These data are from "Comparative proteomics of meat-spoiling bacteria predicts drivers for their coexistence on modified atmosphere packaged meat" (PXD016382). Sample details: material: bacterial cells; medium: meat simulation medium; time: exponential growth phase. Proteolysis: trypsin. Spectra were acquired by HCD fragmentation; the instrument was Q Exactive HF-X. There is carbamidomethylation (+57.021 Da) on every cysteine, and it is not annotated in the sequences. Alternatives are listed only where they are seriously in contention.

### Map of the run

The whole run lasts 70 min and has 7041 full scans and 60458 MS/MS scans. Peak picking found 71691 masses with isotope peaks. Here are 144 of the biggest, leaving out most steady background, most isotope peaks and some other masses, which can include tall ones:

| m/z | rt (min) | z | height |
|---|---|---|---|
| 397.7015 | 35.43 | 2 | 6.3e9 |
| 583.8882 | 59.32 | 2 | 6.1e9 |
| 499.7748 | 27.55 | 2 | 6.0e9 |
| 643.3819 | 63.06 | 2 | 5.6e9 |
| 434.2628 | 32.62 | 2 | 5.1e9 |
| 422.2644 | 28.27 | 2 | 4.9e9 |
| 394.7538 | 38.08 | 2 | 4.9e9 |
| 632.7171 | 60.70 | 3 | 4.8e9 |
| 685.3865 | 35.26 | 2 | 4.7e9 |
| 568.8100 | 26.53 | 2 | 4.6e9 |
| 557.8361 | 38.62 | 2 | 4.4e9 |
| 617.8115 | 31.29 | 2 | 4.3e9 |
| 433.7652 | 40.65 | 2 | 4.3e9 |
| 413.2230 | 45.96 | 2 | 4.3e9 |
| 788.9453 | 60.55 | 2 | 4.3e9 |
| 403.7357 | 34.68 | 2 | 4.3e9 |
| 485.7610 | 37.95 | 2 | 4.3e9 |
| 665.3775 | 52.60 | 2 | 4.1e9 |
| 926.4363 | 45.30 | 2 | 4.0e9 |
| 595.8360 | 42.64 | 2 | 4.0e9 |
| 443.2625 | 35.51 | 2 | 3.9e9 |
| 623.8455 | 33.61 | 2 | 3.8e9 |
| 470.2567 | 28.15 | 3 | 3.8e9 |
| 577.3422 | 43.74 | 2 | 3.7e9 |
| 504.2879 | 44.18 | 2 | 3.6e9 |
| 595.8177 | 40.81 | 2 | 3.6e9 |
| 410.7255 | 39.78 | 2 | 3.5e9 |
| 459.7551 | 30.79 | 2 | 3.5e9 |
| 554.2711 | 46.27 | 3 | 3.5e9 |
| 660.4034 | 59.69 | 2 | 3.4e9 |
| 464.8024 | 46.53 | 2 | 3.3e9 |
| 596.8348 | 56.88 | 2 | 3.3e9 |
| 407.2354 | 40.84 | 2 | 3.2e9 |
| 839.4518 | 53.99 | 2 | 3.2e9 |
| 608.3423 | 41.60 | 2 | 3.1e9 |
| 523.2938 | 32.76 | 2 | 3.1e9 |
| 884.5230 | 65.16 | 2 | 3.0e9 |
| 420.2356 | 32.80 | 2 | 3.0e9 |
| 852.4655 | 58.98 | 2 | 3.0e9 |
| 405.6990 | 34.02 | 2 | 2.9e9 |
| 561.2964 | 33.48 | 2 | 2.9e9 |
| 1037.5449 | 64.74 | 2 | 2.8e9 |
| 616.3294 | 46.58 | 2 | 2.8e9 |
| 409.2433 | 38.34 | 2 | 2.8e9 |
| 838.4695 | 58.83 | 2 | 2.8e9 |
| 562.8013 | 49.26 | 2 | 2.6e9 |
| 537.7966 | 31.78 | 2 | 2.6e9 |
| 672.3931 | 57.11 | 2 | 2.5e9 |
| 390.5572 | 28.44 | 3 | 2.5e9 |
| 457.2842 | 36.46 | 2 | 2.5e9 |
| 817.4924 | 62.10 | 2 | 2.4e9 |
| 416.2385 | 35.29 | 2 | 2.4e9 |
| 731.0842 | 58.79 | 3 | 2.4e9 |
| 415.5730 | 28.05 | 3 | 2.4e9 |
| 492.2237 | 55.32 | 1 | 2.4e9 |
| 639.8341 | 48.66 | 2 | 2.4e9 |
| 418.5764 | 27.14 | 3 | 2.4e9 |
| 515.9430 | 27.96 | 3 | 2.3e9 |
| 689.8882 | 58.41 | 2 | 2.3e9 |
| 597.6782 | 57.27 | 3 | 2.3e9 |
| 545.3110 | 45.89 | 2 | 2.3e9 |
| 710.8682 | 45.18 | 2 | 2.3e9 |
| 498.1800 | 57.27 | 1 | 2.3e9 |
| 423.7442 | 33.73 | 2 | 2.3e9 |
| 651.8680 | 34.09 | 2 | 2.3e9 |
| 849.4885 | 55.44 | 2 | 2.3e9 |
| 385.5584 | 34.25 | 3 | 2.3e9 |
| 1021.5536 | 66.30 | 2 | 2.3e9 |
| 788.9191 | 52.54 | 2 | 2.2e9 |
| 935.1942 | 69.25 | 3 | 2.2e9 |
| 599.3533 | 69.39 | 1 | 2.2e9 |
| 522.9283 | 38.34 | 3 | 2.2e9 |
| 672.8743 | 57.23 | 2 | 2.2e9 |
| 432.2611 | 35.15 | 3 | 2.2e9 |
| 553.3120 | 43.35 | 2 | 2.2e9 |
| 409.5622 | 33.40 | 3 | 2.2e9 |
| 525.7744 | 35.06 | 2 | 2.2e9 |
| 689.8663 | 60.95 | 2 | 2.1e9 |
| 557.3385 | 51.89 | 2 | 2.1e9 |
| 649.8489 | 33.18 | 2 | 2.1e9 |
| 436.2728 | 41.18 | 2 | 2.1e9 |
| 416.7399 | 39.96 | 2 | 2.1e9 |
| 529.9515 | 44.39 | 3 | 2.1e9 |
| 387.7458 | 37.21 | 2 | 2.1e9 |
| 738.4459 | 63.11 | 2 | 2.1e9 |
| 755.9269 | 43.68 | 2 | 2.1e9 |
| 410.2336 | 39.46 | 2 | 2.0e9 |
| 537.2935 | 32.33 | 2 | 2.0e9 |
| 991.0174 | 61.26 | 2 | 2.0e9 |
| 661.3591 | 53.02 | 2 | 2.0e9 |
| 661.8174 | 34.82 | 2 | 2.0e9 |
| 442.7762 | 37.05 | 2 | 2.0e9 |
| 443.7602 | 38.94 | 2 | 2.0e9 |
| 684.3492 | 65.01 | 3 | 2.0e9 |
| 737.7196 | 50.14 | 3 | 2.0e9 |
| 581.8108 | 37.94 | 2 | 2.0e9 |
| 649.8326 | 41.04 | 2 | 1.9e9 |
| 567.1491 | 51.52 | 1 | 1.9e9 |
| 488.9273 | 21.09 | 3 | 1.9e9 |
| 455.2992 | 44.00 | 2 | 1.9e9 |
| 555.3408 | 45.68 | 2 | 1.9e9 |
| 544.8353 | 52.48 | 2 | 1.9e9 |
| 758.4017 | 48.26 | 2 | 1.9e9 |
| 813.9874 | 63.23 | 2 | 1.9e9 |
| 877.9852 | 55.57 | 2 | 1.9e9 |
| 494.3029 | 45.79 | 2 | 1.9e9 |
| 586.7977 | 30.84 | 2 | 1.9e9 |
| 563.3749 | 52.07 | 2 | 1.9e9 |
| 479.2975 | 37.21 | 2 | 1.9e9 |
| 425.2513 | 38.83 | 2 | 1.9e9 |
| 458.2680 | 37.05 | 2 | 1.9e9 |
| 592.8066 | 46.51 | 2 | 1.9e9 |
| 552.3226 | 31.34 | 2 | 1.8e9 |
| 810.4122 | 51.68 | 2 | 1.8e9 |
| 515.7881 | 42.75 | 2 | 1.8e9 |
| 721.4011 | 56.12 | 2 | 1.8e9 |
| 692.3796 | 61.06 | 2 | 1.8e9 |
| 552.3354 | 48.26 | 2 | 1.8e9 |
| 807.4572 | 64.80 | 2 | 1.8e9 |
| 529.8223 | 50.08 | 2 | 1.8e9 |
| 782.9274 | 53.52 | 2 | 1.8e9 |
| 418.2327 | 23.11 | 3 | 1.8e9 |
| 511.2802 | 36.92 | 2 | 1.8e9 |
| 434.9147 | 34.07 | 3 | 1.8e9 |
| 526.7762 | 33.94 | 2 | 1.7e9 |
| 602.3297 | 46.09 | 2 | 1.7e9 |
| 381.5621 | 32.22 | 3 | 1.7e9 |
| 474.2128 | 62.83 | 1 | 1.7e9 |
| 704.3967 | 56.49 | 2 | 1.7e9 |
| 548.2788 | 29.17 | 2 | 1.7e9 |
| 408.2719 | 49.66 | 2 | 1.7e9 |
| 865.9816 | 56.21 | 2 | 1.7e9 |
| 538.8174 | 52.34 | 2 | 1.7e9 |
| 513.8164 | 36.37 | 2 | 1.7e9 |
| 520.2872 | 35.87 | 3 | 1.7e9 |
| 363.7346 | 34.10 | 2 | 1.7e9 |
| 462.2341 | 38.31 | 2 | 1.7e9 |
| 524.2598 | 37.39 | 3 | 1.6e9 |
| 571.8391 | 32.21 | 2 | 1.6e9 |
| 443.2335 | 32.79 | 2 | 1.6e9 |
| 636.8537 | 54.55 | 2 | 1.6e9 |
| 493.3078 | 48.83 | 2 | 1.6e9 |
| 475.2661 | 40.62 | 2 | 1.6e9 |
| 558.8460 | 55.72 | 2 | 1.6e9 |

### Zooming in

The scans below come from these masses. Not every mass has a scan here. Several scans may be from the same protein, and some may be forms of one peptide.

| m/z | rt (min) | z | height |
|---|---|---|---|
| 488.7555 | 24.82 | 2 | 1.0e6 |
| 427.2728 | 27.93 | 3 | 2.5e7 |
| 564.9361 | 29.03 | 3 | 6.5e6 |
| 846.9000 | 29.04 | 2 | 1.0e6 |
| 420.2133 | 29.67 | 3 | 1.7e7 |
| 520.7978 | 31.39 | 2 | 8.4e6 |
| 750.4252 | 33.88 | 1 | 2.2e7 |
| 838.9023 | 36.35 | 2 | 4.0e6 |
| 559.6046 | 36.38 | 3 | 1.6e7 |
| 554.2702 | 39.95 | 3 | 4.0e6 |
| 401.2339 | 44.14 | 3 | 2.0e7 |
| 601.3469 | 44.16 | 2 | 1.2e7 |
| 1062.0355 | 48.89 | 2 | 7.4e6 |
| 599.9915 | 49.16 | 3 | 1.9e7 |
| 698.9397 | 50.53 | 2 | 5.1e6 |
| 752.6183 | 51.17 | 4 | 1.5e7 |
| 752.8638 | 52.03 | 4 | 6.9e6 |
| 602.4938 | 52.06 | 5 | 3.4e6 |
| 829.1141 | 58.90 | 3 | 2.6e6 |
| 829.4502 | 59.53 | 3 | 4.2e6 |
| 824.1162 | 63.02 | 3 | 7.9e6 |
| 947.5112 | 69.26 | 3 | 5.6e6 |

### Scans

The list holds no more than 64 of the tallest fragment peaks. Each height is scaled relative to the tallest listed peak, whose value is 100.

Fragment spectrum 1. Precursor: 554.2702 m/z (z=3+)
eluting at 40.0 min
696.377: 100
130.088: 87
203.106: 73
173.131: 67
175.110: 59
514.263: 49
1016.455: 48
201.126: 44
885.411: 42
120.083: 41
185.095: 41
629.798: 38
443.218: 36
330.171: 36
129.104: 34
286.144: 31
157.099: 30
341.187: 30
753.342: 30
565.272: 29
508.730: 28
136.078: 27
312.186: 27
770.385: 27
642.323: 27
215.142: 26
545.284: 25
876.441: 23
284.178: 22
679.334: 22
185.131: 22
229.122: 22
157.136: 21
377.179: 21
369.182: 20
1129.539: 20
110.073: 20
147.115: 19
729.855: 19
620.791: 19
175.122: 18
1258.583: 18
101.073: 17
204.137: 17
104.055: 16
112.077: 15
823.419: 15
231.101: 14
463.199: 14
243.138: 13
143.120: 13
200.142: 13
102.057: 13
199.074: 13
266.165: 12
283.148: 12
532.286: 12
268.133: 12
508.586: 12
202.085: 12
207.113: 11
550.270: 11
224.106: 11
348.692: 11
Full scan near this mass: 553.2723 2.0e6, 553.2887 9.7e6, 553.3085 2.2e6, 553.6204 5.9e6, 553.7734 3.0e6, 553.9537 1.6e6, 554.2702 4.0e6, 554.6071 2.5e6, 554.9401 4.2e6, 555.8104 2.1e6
Ion assignments: y1 +R at 175.122 | y2 +H at 312.186 | y4 +AM at 514.263 | y5 +Q at 642.323 | y6 +Q at 770.385 | y7 +D at 885.411 | y8 +M at 1016.455 | y8^2 at 508.730 | y9 +I at 1129.539 | y9^2 at 565.272 | y10 +E at 1258.583 | y10^2 at 629.798 | y11^2 +V at 679.334 | y12^2 +T at 729.855 | b2 +TT at 203.106 | y6-17^2 at 377.179 | y10-18^2 at 620.791 | b2-18 at 185.095 | b3-18 at 286.144 | a2 at 175.110 | internal TV-28 at 173.131 | internal TV at 201.126 | internal EI-28 at 215.142 | internal VE at 229.122 | internal EI at 243.138 | internal TVE at 330.171 | immonium Q at 101.073 | immonium E at 102.057 | immonium M at 104.055 | immonium H at 110.073
Assignment: TTTVEIMDQQAMHR (high, 99%)

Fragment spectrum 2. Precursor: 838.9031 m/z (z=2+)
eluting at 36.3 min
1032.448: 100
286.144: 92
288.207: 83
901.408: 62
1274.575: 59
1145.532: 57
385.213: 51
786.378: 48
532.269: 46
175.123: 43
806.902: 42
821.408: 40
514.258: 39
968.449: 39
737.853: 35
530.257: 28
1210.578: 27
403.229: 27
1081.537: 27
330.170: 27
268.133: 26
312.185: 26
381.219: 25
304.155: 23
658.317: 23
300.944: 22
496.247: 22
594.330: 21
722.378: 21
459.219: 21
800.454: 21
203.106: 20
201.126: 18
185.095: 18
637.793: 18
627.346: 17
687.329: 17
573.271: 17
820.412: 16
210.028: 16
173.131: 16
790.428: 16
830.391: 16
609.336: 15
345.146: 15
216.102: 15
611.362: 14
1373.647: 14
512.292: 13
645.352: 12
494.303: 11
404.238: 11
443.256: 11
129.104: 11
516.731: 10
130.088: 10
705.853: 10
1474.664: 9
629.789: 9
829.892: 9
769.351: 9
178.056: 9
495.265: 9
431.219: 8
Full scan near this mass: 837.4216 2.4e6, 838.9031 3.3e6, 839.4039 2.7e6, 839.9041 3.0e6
Against scan 1, this peptide measures about 16.00 Da heavier. Recurring here: scan 1's b2, y1 and y2. Shifted by that mass: scan 1's y4 to 530.257, y5 to 658.317, y6 to 786.378, y7 to 901.408, y8 to 1032.448.
Ion assignments: y1 +R at 175.123 | y2 +H at 312.185 | y3 +M(ox) at 459.219 | y4 +A at 530.257 | y5 +Q at 658.317 | y6 +Q at 786.378 | y7 +D at 901.408 | y8 +M at 1032.448 | y8^2 at 516.731 | y9 +I at 1145.532 | y9^2 at 573.271 | y10 +E at 1274.575 | y10^2 at 637.793 | y11 +V at 1373.647 | y11^2 at 687.329 | y12^2 +T at 737.853 | b2 +TT at 203.106 | b3 +T at 304.155 | b4 +V at 403.229 | b5 +E at 532.269 | b6 +I at 645.352 | y6-64 at 722.378 | y6-17 at 769.351 | y8-64 at 968.449 | y9-64 at 1081.537 | y10-64 at 1210.578 | y12-64^2 at 705.853 | b2-18 at 185.095 | b3-18 at 286.144 | b4-18 at 385.213 | b5-18 at 514.258 | b6-18 at 627.346 | parent-64^2 at 806.902 | parent-18^2 at 829.892 | parent-17^2 at 830.391 | internal TV-28 at 173.131 | internal TV at 201.126 | internal TVE at 330.170 | internal TTVE at 431.219 | internal TVEI at 443.256
Assignment: TTTVEIMDQQAM(ox)HR (high, 99%)

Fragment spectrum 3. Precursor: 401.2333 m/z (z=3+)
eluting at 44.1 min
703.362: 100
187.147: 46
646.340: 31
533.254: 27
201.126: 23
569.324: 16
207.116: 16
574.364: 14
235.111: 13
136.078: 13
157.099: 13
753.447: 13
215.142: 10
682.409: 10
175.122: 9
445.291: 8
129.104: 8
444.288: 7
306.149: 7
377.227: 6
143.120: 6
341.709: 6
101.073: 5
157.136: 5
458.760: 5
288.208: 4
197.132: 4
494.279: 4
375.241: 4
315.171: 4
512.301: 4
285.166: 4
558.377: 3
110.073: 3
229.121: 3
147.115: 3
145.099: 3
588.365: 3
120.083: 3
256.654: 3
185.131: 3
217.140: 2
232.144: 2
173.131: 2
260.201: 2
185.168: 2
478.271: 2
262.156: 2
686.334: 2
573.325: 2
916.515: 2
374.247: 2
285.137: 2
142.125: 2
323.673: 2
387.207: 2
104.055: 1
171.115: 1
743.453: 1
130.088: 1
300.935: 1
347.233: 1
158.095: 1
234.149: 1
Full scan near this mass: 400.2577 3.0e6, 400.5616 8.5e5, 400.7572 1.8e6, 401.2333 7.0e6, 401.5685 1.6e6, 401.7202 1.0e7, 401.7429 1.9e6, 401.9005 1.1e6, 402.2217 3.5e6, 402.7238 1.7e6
Ion assignments: y1 +R at 175.122 | y2 +S at 262.156 | y3 +L at 375.241 | y4 +H at 512.301 | y4^2 at 256.654 | y5 +G at 569.324 | y5^2 at 285.166 | y6 +L at 682.409 | y6^2 at 341.709 | y7 +A at 753.447 | y7^2 at 377.227 | y8 +Y at 916.515 | y8^2 at 458.760 | y9^2 +A at 494.279 | b2 +TL at 215.142 | y1-17 at 158.095 | b2-18 at 197.132 | a2 at 187.147 | internal AYA at 306.149 | immonium H at 110.073 | immonium Y at 136.078
Assignment: TLAYALGHLSR (high, 99%)

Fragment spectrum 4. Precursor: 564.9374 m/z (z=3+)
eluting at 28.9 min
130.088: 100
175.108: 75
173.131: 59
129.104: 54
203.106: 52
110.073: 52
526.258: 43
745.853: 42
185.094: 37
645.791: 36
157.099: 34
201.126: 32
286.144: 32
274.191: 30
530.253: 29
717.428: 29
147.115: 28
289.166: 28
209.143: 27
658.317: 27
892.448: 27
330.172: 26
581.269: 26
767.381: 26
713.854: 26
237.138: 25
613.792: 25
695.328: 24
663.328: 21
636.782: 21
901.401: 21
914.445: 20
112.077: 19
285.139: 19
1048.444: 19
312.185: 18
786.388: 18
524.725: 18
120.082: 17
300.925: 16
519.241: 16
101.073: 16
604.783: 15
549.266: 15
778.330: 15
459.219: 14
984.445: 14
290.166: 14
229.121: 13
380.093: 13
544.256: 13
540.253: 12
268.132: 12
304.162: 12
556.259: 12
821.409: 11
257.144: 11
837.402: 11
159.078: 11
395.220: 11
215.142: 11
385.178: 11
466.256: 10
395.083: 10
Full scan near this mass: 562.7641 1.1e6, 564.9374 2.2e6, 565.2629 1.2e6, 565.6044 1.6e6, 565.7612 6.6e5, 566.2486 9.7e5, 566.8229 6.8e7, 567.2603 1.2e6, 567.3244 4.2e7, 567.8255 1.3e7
Compared with scan 2, this peptide measures about 16.00 Da heavier. Shared peaks include scan 2's b2, y2, y3, y4, y5 and y7. Moved by the same mass, divided by the ion's charge: that scan's y8 to 1048.444, y8^2 to 524.725, y9^2 to 581.269, y10^2 to 645.791, y11^2 to 695.328.
Ion assignments: y2 +HR at 312.185 | y3 +M(ox) at 459.219 | y4 +A at 530.253 | y5 +Q at 658.317 | y7 +DQ at 901.401 | y8 +M(ox) at 1048.444 | y8^2 at 524.725 | y9^2 +I at 581.269 | y10^2 +E at 645.791 | y11^2 +V at 695.328 | y12^2 +T at 745.853 | b2 +TT at 203.106 | y3-64 at 395.220 | y4-64 at 466.256 | y6-17^2 at 385.178 | y7-64 at 837.402 | y8-64 at 984.445 | y9-64^2 at 549.266 | y10-64^2 at 613.792 | y10-18^2 at 636.782 | y11-64^2 at 663.328 | y12-64^2 at 713.854 | b2-18 at 185.094 | b3-18 at 286.144 | a2 at 175.108 | internal TVE at 330.172 | immonium Q at 101.073 | immonium H at 110.073
Assignment: TTTVEIM(ox)DQQAM(ox)HR (high, 99%)

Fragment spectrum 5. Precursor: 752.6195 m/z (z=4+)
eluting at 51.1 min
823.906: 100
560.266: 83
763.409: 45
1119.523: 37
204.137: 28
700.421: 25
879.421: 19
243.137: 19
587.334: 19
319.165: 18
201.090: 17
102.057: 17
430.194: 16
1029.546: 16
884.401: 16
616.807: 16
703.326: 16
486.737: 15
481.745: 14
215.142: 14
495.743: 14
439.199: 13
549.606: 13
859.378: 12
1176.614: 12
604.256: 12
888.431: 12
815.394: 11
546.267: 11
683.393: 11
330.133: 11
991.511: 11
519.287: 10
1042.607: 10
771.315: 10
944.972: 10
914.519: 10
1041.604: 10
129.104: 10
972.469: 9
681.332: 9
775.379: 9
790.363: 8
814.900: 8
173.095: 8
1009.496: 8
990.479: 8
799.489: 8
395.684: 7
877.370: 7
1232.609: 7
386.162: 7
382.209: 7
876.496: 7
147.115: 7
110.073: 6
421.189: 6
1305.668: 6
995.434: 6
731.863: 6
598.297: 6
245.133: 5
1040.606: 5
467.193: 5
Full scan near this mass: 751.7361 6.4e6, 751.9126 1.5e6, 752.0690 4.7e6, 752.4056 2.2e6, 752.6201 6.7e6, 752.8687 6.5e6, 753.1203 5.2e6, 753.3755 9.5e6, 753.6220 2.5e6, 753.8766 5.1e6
Ion assignments: y1 +K at 147.115 | y2 +G at 204.137 | y3 +D at 319.165 | y5 +SI at 519.287 | y7 +PF at 763.409 | y7^2 at 382.209 | y8 +I at 876.496 | y13^2 at 731.863 | y14^2 +S at 775.379 | y15^2 +P at 823.906 | y15^3 at 549.606 | y16^2 +E at 888.431 | y17^2 +I at 944.972 | y18^2 +E at 1009.496 | b3 +DDV at 330.133 | b4 +H at 467.193 | b5 +H at 604.256 | b6 +V at 703.326 | b7 +S at 790.363 | b7^2 at 395.684 | b8^2 +S at 439.199 | b9 +L at 990.479 | b9^2 at 495.743 | b10 +E at 1119.523 | b10^2 at 560.266 | b11 +I at 1232.609 | b11^2 at 616.807 | b12^2 +E at 681.332 | y1-18 at 129.104 | y15-18^2 at 814.900 | y15-17^2 at 815.394 | y16-18^2 at 879.421 | b8-18 at 859.378 | b8-18^2 at 430.194 | b9-18 at 972.469 | b9-18^2 at 486.737 | internal LE-28 at 215.142 | internal LE at 243.137 | internal PF at 245.133 | immonium E at 102.057 | immonium H at 110.073
Assignment: DDVHHVSSLEIEPSYNGHDIPFSIDGK (high, 99%)

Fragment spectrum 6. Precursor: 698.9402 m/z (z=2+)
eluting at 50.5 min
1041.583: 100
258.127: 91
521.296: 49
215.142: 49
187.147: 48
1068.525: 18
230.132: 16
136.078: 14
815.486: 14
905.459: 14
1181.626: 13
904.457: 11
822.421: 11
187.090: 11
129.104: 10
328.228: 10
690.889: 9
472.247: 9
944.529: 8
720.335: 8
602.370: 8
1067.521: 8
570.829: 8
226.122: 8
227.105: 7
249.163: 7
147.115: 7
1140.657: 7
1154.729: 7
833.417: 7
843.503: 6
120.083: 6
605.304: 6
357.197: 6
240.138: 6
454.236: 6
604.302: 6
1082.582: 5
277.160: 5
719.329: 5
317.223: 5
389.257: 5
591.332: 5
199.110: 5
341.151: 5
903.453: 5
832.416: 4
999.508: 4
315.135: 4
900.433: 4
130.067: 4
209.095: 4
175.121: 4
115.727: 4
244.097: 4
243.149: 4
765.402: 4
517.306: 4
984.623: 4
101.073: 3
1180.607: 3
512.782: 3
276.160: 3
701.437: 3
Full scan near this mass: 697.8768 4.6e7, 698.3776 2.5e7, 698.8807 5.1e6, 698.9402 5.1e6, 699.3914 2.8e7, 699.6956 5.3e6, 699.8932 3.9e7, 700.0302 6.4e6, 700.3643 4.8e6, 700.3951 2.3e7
Ion assignments: y1 +K at 147.115 | y3 +GI at 317.223 | y9 at 984.623 | y11 +GI at 1154.729 | b2 +NK at 243.149 | y1-18 at 129.104 | b2-17 at 226.122
Assignment: NKGIENVVLIGIK (fairly high, 90%)
Further peaks fit a co-eluting peptide: TAIHYGADAVYIGGEAYGLR/3 at m/z 699.70, with y1 at 175.121 | y7 at 765.402 | y8 at 822.421 | b9 at 900.433 | b10 at 999.508

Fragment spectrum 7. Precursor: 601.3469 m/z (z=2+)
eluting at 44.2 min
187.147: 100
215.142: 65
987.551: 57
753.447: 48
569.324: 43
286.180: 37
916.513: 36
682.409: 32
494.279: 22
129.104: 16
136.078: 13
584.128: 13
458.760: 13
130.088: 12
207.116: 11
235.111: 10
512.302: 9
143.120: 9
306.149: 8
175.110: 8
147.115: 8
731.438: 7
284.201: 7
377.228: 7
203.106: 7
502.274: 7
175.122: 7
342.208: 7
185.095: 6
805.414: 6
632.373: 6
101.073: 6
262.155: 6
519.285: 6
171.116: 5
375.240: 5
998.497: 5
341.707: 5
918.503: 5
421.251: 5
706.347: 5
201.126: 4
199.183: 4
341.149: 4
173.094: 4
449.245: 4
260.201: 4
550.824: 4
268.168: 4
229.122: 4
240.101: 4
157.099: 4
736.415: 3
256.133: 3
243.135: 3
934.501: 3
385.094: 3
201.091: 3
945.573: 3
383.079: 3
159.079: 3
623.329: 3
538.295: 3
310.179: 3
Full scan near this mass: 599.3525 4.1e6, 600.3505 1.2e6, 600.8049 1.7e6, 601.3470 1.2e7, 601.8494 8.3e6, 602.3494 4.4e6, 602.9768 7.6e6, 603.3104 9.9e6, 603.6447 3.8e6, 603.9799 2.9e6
Same neutral mass as scan 3, in a different charge state and at about the same time. Recurring here: scan 3's y5, y6, y6^2, y7, y7^2, y8, y8^2 and y9^2.
Ion assignments: y1 +R at 175.122 | y2 +S at 262.155 | y3 +L at 375.240 | y4 +H at 512.302 | y5 +G at 569.324 | y6 +L at 682.409 | y6^2 at 341.707 | y7 +A at 753.447 | y7^2 at 377.228 | y8 +Y at 916.513 | y8^2 at 458.760 | y9 +A at 987.551 | y9^2 at 494.279 | y10^2 +L at 550.824 | b2 +TL at 215.142 | b3 +A at 286.180 | b4 +Y at 449.245 | y7-17 at 736.415 | b3-18 at 268.168 | b5-18 at 502.274 | a2 at 187.147 | a4 at 421.251 | internal LG-28 at 143.120 | internal LG at 171.116 | internal LS at 201.126 | internal AY-28 at 207.116 | internal AY at 235.111 | internal AYA at 306.149 | immonium Y at 136.078
Assignment: TLAYALGHLSR (high, 99%)

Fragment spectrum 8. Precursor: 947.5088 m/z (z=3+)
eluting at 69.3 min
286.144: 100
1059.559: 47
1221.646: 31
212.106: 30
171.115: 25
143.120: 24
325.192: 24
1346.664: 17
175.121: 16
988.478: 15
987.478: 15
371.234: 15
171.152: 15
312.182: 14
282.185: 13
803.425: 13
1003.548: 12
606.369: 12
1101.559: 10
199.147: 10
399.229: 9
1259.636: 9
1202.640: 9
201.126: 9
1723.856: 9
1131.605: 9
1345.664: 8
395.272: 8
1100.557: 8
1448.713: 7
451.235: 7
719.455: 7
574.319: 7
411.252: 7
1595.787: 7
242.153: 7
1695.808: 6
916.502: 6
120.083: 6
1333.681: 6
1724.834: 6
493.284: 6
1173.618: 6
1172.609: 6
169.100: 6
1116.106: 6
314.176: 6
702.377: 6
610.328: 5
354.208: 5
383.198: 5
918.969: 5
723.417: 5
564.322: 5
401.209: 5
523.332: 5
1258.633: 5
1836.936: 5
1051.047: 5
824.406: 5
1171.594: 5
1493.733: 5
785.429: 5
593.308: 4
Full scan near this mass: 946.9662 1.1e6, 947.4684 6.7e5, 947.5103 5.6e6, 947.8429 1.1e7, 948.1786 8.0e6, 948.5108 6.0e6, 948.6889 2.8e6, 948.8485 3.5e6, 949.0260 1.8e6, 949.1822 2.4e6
Ion assignments: y1 +R at 175.121 | y2 +H at 312.182 | y3 +V at 411.252 | y4 +Y at 574.319 | y5 +Q at 702.377 | y6 +T at 803.425 | y7 +L at 916.502 | y8 +S at 1003.548 | y9 +Q at 1131.605 | y10 +A at 1202.640 | y11 +M at 1333.681 | y12 +D at 1448.713 | y13 +F at 1595.787 | y14 +Q at 1723.856 | y15 +I at 1836.936 | y15^2 at 918.969 | y18^2 +PAI at 1059.559 | y19^2 +L at 1116.106 | y21^2 +PN at 1221.646 | b2 +GI at 171.115 | b3 +D at 286.144 | b4 +L at 399.229 | b6 +PN at 610.328 | b7 +L at 723.417 | y10-17^2 at 593.308 | y18-17^2 at 1051.047 | a2 at 143.120 | a4 at 371.234 | internal PA at 169.100 | internal SL at 201.126 | internal PN at 212.106 | internal IQ at 242.153 | internal LPA at 282.185 | internal LPN at 325.192 | internal LPAI at 395.272 | internal PNLPA at 493.284 | internal PAIIQ at 523.332 | internal PNLPAI at 606.369 | immonium F at 120.083
Assignment: GIDLPNLPAIIQFDMAQSLTQYVHR (high, 99%)

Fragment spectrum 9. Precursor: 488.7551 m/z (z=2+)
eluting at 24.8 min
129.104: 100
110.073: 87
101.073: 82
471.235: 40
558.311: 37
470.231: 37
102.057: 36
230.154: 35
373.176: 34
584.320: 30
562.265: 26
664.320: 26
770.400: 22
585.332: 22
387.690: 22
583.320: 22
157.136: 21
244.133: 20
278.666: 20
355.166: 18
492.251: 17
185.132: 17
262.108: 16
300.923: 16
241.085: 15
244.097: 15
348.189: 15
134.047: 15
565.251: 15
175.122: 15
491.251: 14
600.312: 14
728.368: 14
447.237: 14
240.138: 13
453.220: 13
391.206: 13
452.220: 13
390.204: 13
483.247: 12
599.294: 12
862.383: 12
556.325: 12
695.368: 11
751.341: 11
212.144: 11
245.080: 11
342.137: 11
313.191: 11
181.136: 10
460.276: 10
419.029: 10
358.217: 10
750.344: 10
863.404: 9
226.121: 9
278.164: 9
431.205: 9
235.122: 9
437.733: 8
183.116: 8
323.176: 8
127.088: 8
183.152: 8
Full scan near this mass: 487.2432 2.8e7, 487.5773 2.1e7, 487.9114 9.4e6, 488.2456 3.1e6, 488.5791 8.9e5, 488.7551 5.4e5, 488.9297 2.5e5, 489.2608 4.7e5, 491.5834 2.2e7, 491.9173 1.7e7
Ion assignments: y1 +R at 175.122 | y4 +ENM(ox) at 565.251 | y5 +V at 664.320 | b2 +LA at 185.132 | b3 +Q at 313.191 | y6-18^2 at 387.690 | a2 at 157.136 | immonium Q at 101.073 | immonium E at 102.057
Assignment: LAQVENM(ox)R (fairly high, 90%)
Further peaks fit a co-eluting peptide: KDEPIQEETKQD/3 at m/z 487.24, with y1 at 134.047 | b2 at 244.133 | y2 at 262.108 | b3 at 373.176 | y3 at 390.204 | b4 at 470.231 | y4 at 491.251 | b5 at 583.320

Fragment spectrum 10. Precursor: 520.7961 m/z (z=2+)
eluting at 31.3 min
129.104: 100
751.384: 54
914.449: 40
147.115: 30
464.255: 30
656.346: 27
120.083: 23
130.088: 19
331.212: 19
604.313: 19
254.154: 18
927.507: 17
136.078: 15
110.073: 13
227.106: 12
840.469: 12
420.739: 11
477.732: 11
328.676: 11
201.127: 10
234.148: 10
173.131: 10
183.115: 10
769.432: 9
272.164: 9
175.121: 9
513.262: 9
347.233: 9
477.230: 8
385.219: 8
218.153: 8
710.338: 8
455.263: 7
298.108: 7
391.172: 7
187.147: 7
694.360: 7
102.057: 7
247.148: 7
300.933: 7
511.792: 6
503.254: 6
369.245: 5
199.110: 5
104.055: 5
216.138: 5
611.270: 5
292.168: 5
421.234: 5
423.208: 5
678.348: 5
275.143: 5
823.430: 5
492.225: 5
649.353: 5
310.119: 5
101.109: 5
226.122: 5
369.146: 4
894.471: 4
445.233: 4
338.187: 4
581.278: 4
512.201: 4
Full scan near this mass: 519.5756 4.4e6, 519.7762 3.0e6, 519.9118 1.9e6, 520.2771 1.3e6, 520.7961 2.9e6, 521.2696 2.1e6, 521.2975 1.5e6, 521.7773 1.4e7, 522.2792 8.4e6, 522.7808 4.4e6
Ion assignments: y1 +K at 147.115 | y2 +S at 234.148 | y3 +L at 347.233 | y6 +HGD at 656.346 | y6^2 at 328.676 | y7 +L at 769.432 | y7^2 at 385.219 | y8 +A at 840.469 | y8^2 at 420.739 | y9 +S at 927.507 | y9^2 at 464.255 | b2 +IS at 201.127 | b3 +A at 272.164 | b7 at 694.360 | y1-18 at 129.104 | y1-17 at 130.088 | y2-18 at 216.138 | y4-17 at 445.233 | b2-18 at 183.115 | b3-18 at 254.154 | a2 at 173.131 | parent-18^2 at 511.792 | internal HGD at 310.119 | internal LHGD at 423.208 | immonium K at 101.109 | immonium H at 110.073
Assignment: ISALHGDLSK (high, 99%)
Further peaks fit a co-eluting peptide: MGDHAVVLAK/2 at m/z 520.79, with y2 at 218.153 | b5 at 512.201 | b6 at 611.270 | b7 at 710.338 | b8 at 823.430

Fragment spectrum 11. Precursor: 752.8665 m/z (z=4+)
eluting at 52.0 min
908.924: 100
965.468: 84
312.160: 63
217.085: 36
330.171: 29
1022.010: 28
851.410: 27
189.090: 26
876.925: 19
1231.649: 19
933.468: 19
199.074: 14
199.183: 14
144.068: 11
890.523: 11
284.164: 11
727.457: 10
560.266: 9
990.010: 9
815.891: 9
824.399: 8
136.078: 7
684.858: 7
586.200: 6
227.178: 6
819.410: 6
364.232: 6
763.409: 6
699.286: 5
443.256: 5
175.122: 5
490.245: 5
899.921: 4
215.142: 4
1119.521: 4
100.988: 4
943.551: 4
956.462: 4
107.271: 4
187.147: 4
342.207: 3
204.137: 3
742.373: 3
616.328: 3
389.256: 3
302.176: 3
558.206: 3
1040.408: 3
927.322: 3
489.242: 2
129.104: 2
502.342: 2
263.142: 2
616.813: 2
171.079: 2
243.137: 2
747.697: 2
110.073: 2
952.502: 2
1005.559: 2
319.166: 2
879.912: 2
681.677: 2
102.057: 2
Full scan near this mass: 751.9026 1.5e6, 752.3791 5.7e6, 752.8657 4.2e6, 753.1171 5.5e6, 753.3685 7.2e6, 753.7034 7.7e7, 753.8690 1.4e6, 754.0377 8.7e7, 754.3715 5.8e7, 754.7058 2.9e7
Relative to scan 5, the neutral mass is about 0.99 Da heavier. Recurring here: scan 5's b10, b10^2, b11^2, y2, y3 and y7. Shifted by that mass, divided by the ion's charge: that scan's y15^2 to 824.399.
Ion assignments: y2 +GK at 204.137 | y3 +D at 319.166 | y7 at 763.409 | y15^2 at 824.399 | b10 at 1119.521 | b10^2 at 560.266 | b11^2 +I at 616.813 | y1-18 at 129.104 | y15-17^2 at 815.891 | y16-18^2 at 879.912 | immonium E at 102.057 | immonium H at 110.073 | immonium Y at 136.078
Assignment: DDVHHVSSLEIEPSYN(deam)GHDIPFSIDGK (low, 50%); else another sequence or form (low, 50%)

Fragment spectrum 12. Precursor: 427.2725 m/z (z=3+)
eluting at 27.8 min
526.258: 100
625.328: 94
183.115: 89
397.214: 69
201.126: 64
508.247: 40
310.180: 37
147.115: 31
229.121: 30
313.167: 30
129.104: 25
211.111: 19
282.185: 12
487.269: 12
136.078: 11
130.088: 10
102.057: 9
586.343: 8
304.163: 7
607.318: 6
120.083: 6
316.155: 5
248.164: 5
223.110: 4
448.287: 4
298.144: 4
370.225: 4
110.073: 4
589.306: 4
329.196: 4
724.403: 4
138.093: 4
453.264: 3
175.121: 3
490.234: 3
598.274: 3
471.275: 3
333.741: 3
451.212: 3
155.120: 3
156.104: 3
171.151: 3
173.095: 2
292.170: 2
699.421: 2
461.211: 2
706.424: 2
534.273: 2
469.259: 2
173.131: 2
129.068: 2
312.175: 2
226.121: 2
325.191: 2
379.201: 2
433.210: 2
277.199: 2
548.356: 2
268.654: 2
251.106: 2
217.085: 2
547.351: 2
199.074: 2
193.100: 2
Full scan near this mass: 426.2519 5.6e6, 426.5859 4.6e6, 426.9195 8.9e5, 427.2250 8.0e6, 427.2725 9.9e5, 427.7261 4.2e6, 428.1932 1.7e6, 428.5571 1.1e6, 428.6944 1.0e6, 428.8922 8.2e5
Ion assignments: y1 +R at 175.121 | y3 +PG at 329.196 | y5 +GT at 487.269 | y6 +V at 586.343 | y7 +L at 699.421 | b2^2 +KK at 129.104 | y5-18 at 469.259
Assignment: KKPQVLVGTPGR (fairly high, 90%)

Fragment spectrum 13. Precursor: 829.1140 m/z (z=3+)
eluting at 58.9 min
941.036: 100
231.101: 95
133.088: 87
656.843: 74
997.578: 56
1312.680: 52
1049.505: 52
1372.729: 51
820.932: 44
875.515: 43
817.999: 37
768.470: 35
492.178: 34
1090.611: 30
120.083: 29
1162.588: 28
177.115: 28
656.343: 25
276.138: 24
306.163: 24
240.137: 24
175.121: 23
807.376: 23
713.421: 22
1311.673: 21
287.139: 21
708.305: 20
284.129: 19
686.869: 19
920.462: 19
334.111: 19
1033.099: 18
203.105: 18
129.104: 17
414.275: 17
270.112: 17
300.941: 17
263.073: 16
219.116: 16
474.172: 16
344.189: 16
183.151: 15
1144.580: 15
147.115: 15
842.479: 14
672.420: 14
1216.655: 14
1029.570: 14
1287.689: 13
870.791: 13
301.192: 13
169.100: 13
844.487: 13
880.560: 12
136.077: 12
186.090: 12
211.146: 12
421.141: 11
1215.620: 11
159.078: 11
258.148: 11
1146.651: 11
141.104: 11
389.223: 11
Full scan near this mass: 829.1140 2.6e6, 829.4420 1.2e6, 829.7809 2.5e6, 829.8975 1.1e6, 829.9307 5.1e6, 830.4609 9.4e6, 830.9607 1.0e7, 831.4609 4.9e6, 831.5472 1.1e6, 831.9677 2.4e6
Ion assignments: y1 +R at 175.121 | y3 +VD at 389.223 | y5^2 +VL at 301.192 | y6 +A at 672.420 | y14^2 at 768.470 | y15^2 +V at 817.999 | y16^2 +D at 875.515 | y17^2 +M at 941.036 | y18^2 +I at 997.578 | y19^2 +A at 1033.099 | y20^2 +D at 1090.611 | b2 +SA at 159.078 | b4 +M(ox)D at 421.141 | b5 +A at 492.178 | b5-18 at 474.172 | internal AM(ox)D at 334.111
Assignment: SAM(ox)DAIMDVGRPAQIQLAVLVDR (fairly high, 90%)

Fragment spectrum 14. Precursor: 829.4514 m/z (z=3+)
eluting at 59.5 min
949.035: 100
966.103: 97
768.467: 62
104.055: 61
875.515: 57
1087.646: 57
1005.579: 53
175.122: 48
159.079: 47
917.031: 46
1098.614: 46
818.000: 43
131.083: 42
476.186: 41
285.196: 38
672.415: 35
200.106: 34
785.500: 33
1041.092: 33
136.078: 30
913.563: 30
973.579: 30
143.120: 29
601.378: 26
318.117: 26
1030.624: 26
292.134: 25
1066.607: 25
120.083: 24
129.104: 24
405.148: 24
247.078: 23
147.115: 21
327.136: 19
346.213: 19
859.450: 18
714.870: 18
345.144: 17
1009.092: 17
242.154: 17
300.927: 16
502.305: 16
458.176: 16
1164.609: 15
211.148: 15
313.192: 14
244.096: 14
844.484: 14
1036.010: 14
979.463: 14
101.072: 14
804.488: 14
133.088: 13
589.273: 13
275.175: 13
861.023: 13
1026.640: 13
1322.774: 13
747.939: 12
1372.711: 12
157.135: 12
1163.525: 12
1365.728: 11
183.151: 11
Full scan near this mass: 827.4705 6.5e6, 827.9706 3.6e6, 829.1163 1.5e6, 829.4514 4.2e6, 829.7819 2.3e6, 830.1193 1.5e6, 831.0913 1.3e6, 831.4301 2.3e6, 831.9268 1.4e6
Ion assignments: y1 +R at 175.122 | y4 +LVD at 502.305 | y5 +V at 601.378 | y6 +A at 672.415 | y7 +L at 785.500 | y8 +Q at 913.563 | y9 +I at 1026.640 | y14^2 at 768.467 | y15^2 +V at 818.000 | y16^2 +D at 875.515 | y17^2 +M(ox) at 949.035 | y18^2 +I at 1005.579 | y19^2 +A at 1041.092 | y20^2 +D at 1098.614 | b2 +SA at 159.079 | b4 +MD at 405.148 | b5 +A at 476.186 | b6 +I at 589.273 | b11 at 1163.525 | y17-64^2 at 917.031 | y18-64^2 at 973.579 | y19-64^2 at 1009.092 | y20-64^2 at 1066.607 | b5-18 at 458.176 | a2 at 131.083 | internal AQ at 200.106 | internal QI at 242.154 | internal MD at 247.078 | internal AQI at 313.192 | internal AMD at 318.117 | immonium Q at 101.072 | immonium M at 104.055
Assignment: SAMDAIM(ox)DVGRPAQIQLAVLVDR at M+1 (high, 99%)

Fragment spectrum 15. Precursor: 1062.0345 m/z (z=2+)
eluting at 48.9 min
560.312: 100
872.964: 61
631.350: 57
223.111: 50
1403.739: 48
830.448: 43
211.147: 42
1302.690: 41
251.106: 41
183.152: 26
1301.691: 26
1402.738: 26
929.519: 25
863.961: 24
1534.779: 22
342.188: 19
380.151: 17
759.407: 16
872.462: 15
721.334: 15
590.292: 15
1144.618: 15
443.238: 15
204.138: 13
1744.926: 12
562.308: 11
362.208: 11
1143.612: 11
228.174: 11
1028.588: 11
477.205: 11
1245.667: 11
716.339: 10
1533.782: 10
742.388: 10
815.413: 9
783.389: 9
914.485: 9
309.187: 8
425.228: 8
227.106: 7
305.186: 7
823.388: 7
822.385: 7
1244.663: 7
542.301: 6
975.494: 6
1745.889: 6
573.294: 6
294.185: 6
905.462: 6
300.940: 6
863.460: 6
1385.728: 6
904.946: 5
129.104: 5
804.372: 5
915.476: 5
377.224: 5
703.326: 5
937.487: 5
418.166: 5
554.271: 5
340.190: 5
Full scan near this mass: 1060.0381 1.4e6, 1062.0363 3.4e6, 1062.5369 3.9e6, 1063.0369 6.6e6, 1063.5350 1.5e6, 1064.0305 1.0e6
Ion assignments: y2 +GK at 204.138 | y3 +T at 305.186 | y4 +G at 362.208 | y6 +PT at 560.312 | y7 +A at 631.350 | y8 +Q at 759.407 | y9 +A at 830.448 | y10 +V at 929.519 | y11 +V at 1028.588 | y12 +D at 1143.612 | y13 +T at 1244.663 | y14 +G at 1301.691 | y15 +T at 1402.738 | y16 +M at 1533.782 | y18^2 +PL at 872.462 | b2 +SY at 251.106 | b3 +E at 380.151 | b4 +P at 477.205 | b5 +L at 590.292 | b6 +M at 721.334 | b7 +T at 822.385 | y1-18 at 129.104 | y6-18 at 542.301 | y8-17 at 742.388 | y18-18^2 at 863.460 | b6-18 at 703.326 | b7-18 at 804.372 | a2 at 223.111 | internal PL-28 at 183.152 | internal PL at 211.147 | internal EP at 227.106 | internal EPL at 340.190 | internal PLM at 342.188 | internal PLMT at 443.238 | b7+i at 823.388 | y12+i at 1144.618
Assignment: SYEPLMTGTDVVAQAPTGTGK (high, 99%)

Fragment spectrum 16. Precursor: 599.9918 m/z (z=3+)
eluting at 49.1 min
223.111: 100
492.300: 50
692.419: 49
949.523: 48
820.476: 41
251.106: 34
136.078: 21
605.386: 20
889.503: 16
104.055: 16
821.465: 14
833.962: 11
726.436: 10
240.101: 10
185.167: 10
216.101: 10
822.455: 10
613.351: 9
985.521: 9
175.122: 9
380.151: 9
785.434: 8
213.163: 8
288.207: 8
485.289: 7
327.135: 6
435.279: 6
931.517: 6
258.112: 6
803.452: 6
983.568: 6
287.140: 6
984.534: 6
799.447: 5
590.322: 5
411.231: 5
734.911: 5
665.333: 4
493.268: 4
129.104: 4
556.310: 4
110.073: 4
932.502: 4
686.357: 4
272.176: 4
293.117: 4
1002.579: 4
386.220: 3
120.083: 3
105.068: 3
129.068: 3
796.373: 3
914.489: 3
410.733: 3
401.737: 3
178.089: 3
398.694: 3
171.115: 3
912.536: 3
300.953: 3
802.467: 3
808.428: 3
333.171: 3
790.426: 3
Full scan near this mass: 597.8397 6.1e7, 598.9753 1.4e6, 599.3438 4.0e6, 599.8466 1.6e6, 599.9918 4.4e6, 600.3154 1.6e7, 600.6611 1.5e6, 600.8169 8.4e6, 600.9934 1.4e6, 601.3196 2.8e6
Ion assignments: y1 +R at 175.122 | y2 +P at 272.176 | y3 +N at 386.220 | y4 +V at 485.289 | y5 +Q at 613.351 | y6 +I at 726.436 | y7 +Y at 889.503 | y8 +I at 1002.579 | y12^2 at 734.911 | y13^2 +T at 785.434 | y14^2 +P at 833.962 | y14^3 at 556.310 | b7 at 796.373 | b7^2 at 398.694 | immonium M at 104.055 | immonium H at 110.073 | immonium Y at 136.078
Assignment: MPTTIDHIYIQVNPR (high, 99%)
Further peaks fit a co-eluting peptide: SYEQSIGFLR/2 at m/z 600.32, with b2 at 251.106 | y2 at 288.207 | b3 at 380.151 | y3 at 435.279 | y4 at 492.300 | y5 at 605.386 | y6 at 692.419 | y7 at 820.476 | y8 at 949.523

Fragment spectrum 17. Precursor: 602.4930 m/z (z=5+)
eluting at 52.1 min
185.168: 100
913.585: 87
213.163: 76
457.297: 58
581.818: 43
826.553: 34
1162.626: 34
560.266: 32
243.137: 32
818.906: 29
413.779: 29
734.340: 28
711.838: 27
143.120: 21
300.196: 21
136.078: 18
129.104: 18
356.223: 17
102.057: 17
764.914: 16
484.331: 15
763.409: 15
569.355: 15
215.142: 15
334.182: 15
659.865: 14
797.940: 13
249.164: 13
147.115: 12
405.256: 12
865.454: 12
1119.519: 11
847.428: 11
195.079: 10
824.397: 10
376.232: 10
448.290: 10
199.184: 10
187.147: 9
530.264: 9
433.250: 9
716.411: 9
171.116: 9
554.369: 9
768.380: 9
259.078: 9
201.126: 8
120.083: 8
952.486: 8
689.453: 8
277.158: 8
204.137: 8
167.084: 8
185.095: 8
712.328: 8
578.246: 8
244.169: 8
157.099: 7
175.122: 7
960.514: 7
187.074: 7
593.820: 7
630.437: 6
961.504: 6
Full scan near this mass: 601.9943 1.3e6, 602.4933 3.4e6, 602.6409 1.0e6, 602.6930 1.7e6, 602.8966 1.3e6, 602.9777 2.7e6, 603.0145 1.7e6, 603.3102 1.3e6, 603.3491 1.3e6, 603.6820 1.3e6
Compared with scan 5, this peptide measures about 0.98 Da heavier. Recurring here: that scan's b10, b10^2, y1, y2 and y7. Moved by the same mass, divided by the ion's charge: that scan's y15^2 to 824.397.
Ion assignments: y1 +K at 147.115 | y2 +G at 204.137 | y7 at 763.409 | y15^2 at 824.397 | b10 at 1119.519 | b10^2 at 560.266 | y1-18 at 129.104 | immonium E at 102.057 | immonium F at 120.083 | immonium Y at 136.078
Assignment: DDVHHVSSLEIEPSYN(deam)GHDIPFSIDGK (low, 60%); else another sequence or form (low, 40%)

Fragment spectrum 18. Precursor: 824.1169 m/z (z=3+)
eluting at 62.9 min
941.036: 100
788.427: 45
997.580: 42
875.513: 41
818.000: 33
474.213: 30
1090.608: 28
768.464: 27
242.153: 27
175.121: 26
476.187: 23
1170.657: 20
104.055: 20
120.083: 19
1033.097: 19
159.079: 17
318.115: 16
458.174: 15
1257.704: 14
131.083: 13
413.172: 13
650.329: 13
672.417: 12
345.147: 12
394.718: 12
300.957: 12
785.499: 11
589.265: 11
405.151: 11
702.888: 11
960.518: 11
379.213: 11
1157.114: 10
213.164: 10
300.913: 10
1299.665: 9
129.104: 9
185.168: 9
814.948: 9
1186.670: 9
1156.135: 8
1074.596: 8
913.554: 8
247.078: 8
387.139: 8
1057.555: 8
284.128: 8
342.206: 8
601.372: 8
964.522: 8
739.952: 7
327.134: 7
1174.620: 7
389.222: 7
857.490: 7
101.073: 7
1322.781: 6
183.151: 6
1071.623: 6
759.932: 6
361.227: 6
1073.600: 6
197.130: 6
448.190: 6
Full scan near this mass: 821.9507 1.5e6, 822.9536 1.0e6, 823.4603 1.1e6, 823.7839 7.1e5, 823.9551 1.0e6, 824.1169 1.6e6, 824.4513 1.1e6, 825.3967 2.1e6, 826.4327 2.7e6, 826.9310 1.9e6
Ion assignments: y1 +R at 175.121 | y3 +VD at 389.222 | y5 +VL at 601.372 | y6 +A at 672.417 | y7 +L at 785.499 | y8 +Q at 913.554 | y12 at 1322.781 | y13^2 +R at 739.952 | y14^2 +G at 768.464 | y15^2 +V at 818.000 | y16^2 +D at 875.513 | y17^2 +M at 941.036 | y18^2 +I at 997.580 | y19^2 +A at 1033.097 | y20^2 +D at 1090.608 | y21^2 +M at 1156.135 | b2 +SA at 159.079 | b4 +MD at 405.151 | b5 +A at 476.187 | b6 +I at 589.265 | b4-18 at 387.139 | b5-18 at 458.174 | a2 at 131.083 | a5 at 448.190 | internal VL-28 at 185.168 | internal VL at 213.164 | internal QI at 242.153 | internal MD at 247.078 | internal AMD at 318.115 | immonium Q at 101.073 | immonium M at 104.055
Assignment: SAMDAIMDVGRPAQIQLAVLVDR at M+1 (high, 99%)

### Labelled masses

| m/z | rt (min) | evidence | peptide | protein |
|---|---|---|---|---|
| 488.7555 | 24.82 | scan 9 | LAQVENM(ox)R | ATP-dependent helicase (A0A1D2L254) |
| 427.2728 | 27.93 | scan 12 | KKPQVLVGTPGR | ATP-dependent helicase (A0A1D2L254) |
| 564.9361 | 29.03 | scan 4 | TTTVEIM(ox)DQQAM(ox)HR | pyrR |
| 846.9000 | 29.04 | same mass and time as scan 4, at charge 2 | TTTVEIM(ox)DQQAM(ox)HR | pyrR |
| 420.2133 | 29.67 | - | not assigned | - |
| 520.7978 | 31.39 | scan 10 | ISALHGDLSK | ATP-dependent helicase (A0A1D2L254) |
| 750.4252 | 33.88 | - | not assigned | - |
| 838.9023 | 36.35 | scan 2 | TTTVEIMDQQAM(ox)HR | pyrR |
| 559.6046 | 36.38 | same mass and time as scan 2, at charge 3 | TTTVEIMDQQAM(ox)HR | pyrR |
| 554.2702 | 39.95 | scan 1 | TTTVEIMDQQAMHR | pyrR |
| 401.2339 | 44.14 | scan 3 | TLAYALGHLSR | ATP-dependent helicase (A0A1D2L254) |
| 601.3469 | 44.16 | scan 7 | TLAYALGHLSR | ATP-dependent helicase (A0A1D2L254) |
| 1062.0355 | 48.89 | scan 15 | SYEPLMTGTDVVAQAPTGTGK | ATP-dependent helicase (A0A1D2L254) |
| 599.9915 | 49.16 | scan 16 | MPTTIDHIYIQVNPR | ATP-dependent helicase (A0A1D2L254) |
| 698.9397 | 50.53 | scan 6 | NKGIENVVLIGIK | pyrR |
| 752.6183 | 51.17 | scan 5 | DDVHHVSSLEIEPSYNGHDIPFSIDGK | pyrR |
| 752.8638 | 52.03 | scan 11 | DDVHHVSSLEIEPSYN(deam)GHDIPFSIDGK (uncertain) | pyrR, if the peptide is right |
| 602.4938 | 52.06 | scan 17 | DDVHHVSSLEIEPSYN(deam)GHDIPFSIDGK (uncertain) | pyrR, if the peptide is right |
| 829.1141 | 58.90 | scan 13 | SAM(ox)DAIMDVGRPAQIQLAVLVDR | pyrR |
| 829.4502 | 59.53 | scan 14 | SAMDAIM(ox)DVGRPAQIQLAVLVDR at M+1 | pyrR |
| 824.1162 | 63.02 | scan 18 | SAMDAIMDVGRPAQIQLAVLVDR at M+1 | pyrR |
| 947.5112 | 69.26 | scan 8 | GIDLPNLPAIIQFDMAQSLTQYVHR | ATP-dependent helicase (A0A1D2L254) |

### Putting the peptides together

- Scans 1, 2, 4, 5, 6, 13, 14 and 18: 4 peptides of Bifunctional protein PyrR (pyrR, A0A1D2KVV7). These scans cover residues 2-15, 28-40, 74-100 and 117-139 of its 184 residues. Scans 11 and 17 may belong here too.
- Scans 3, 7, 8, 9, 10, 12, 15 and 16: 7 peptides of ATP-dependent helicase (BTBSAS_10292, A0A1D2L254). These scans cover residues 29-60, 114-125, 206-220, 229-236, 261-270 and 297-321 of its 374 residues.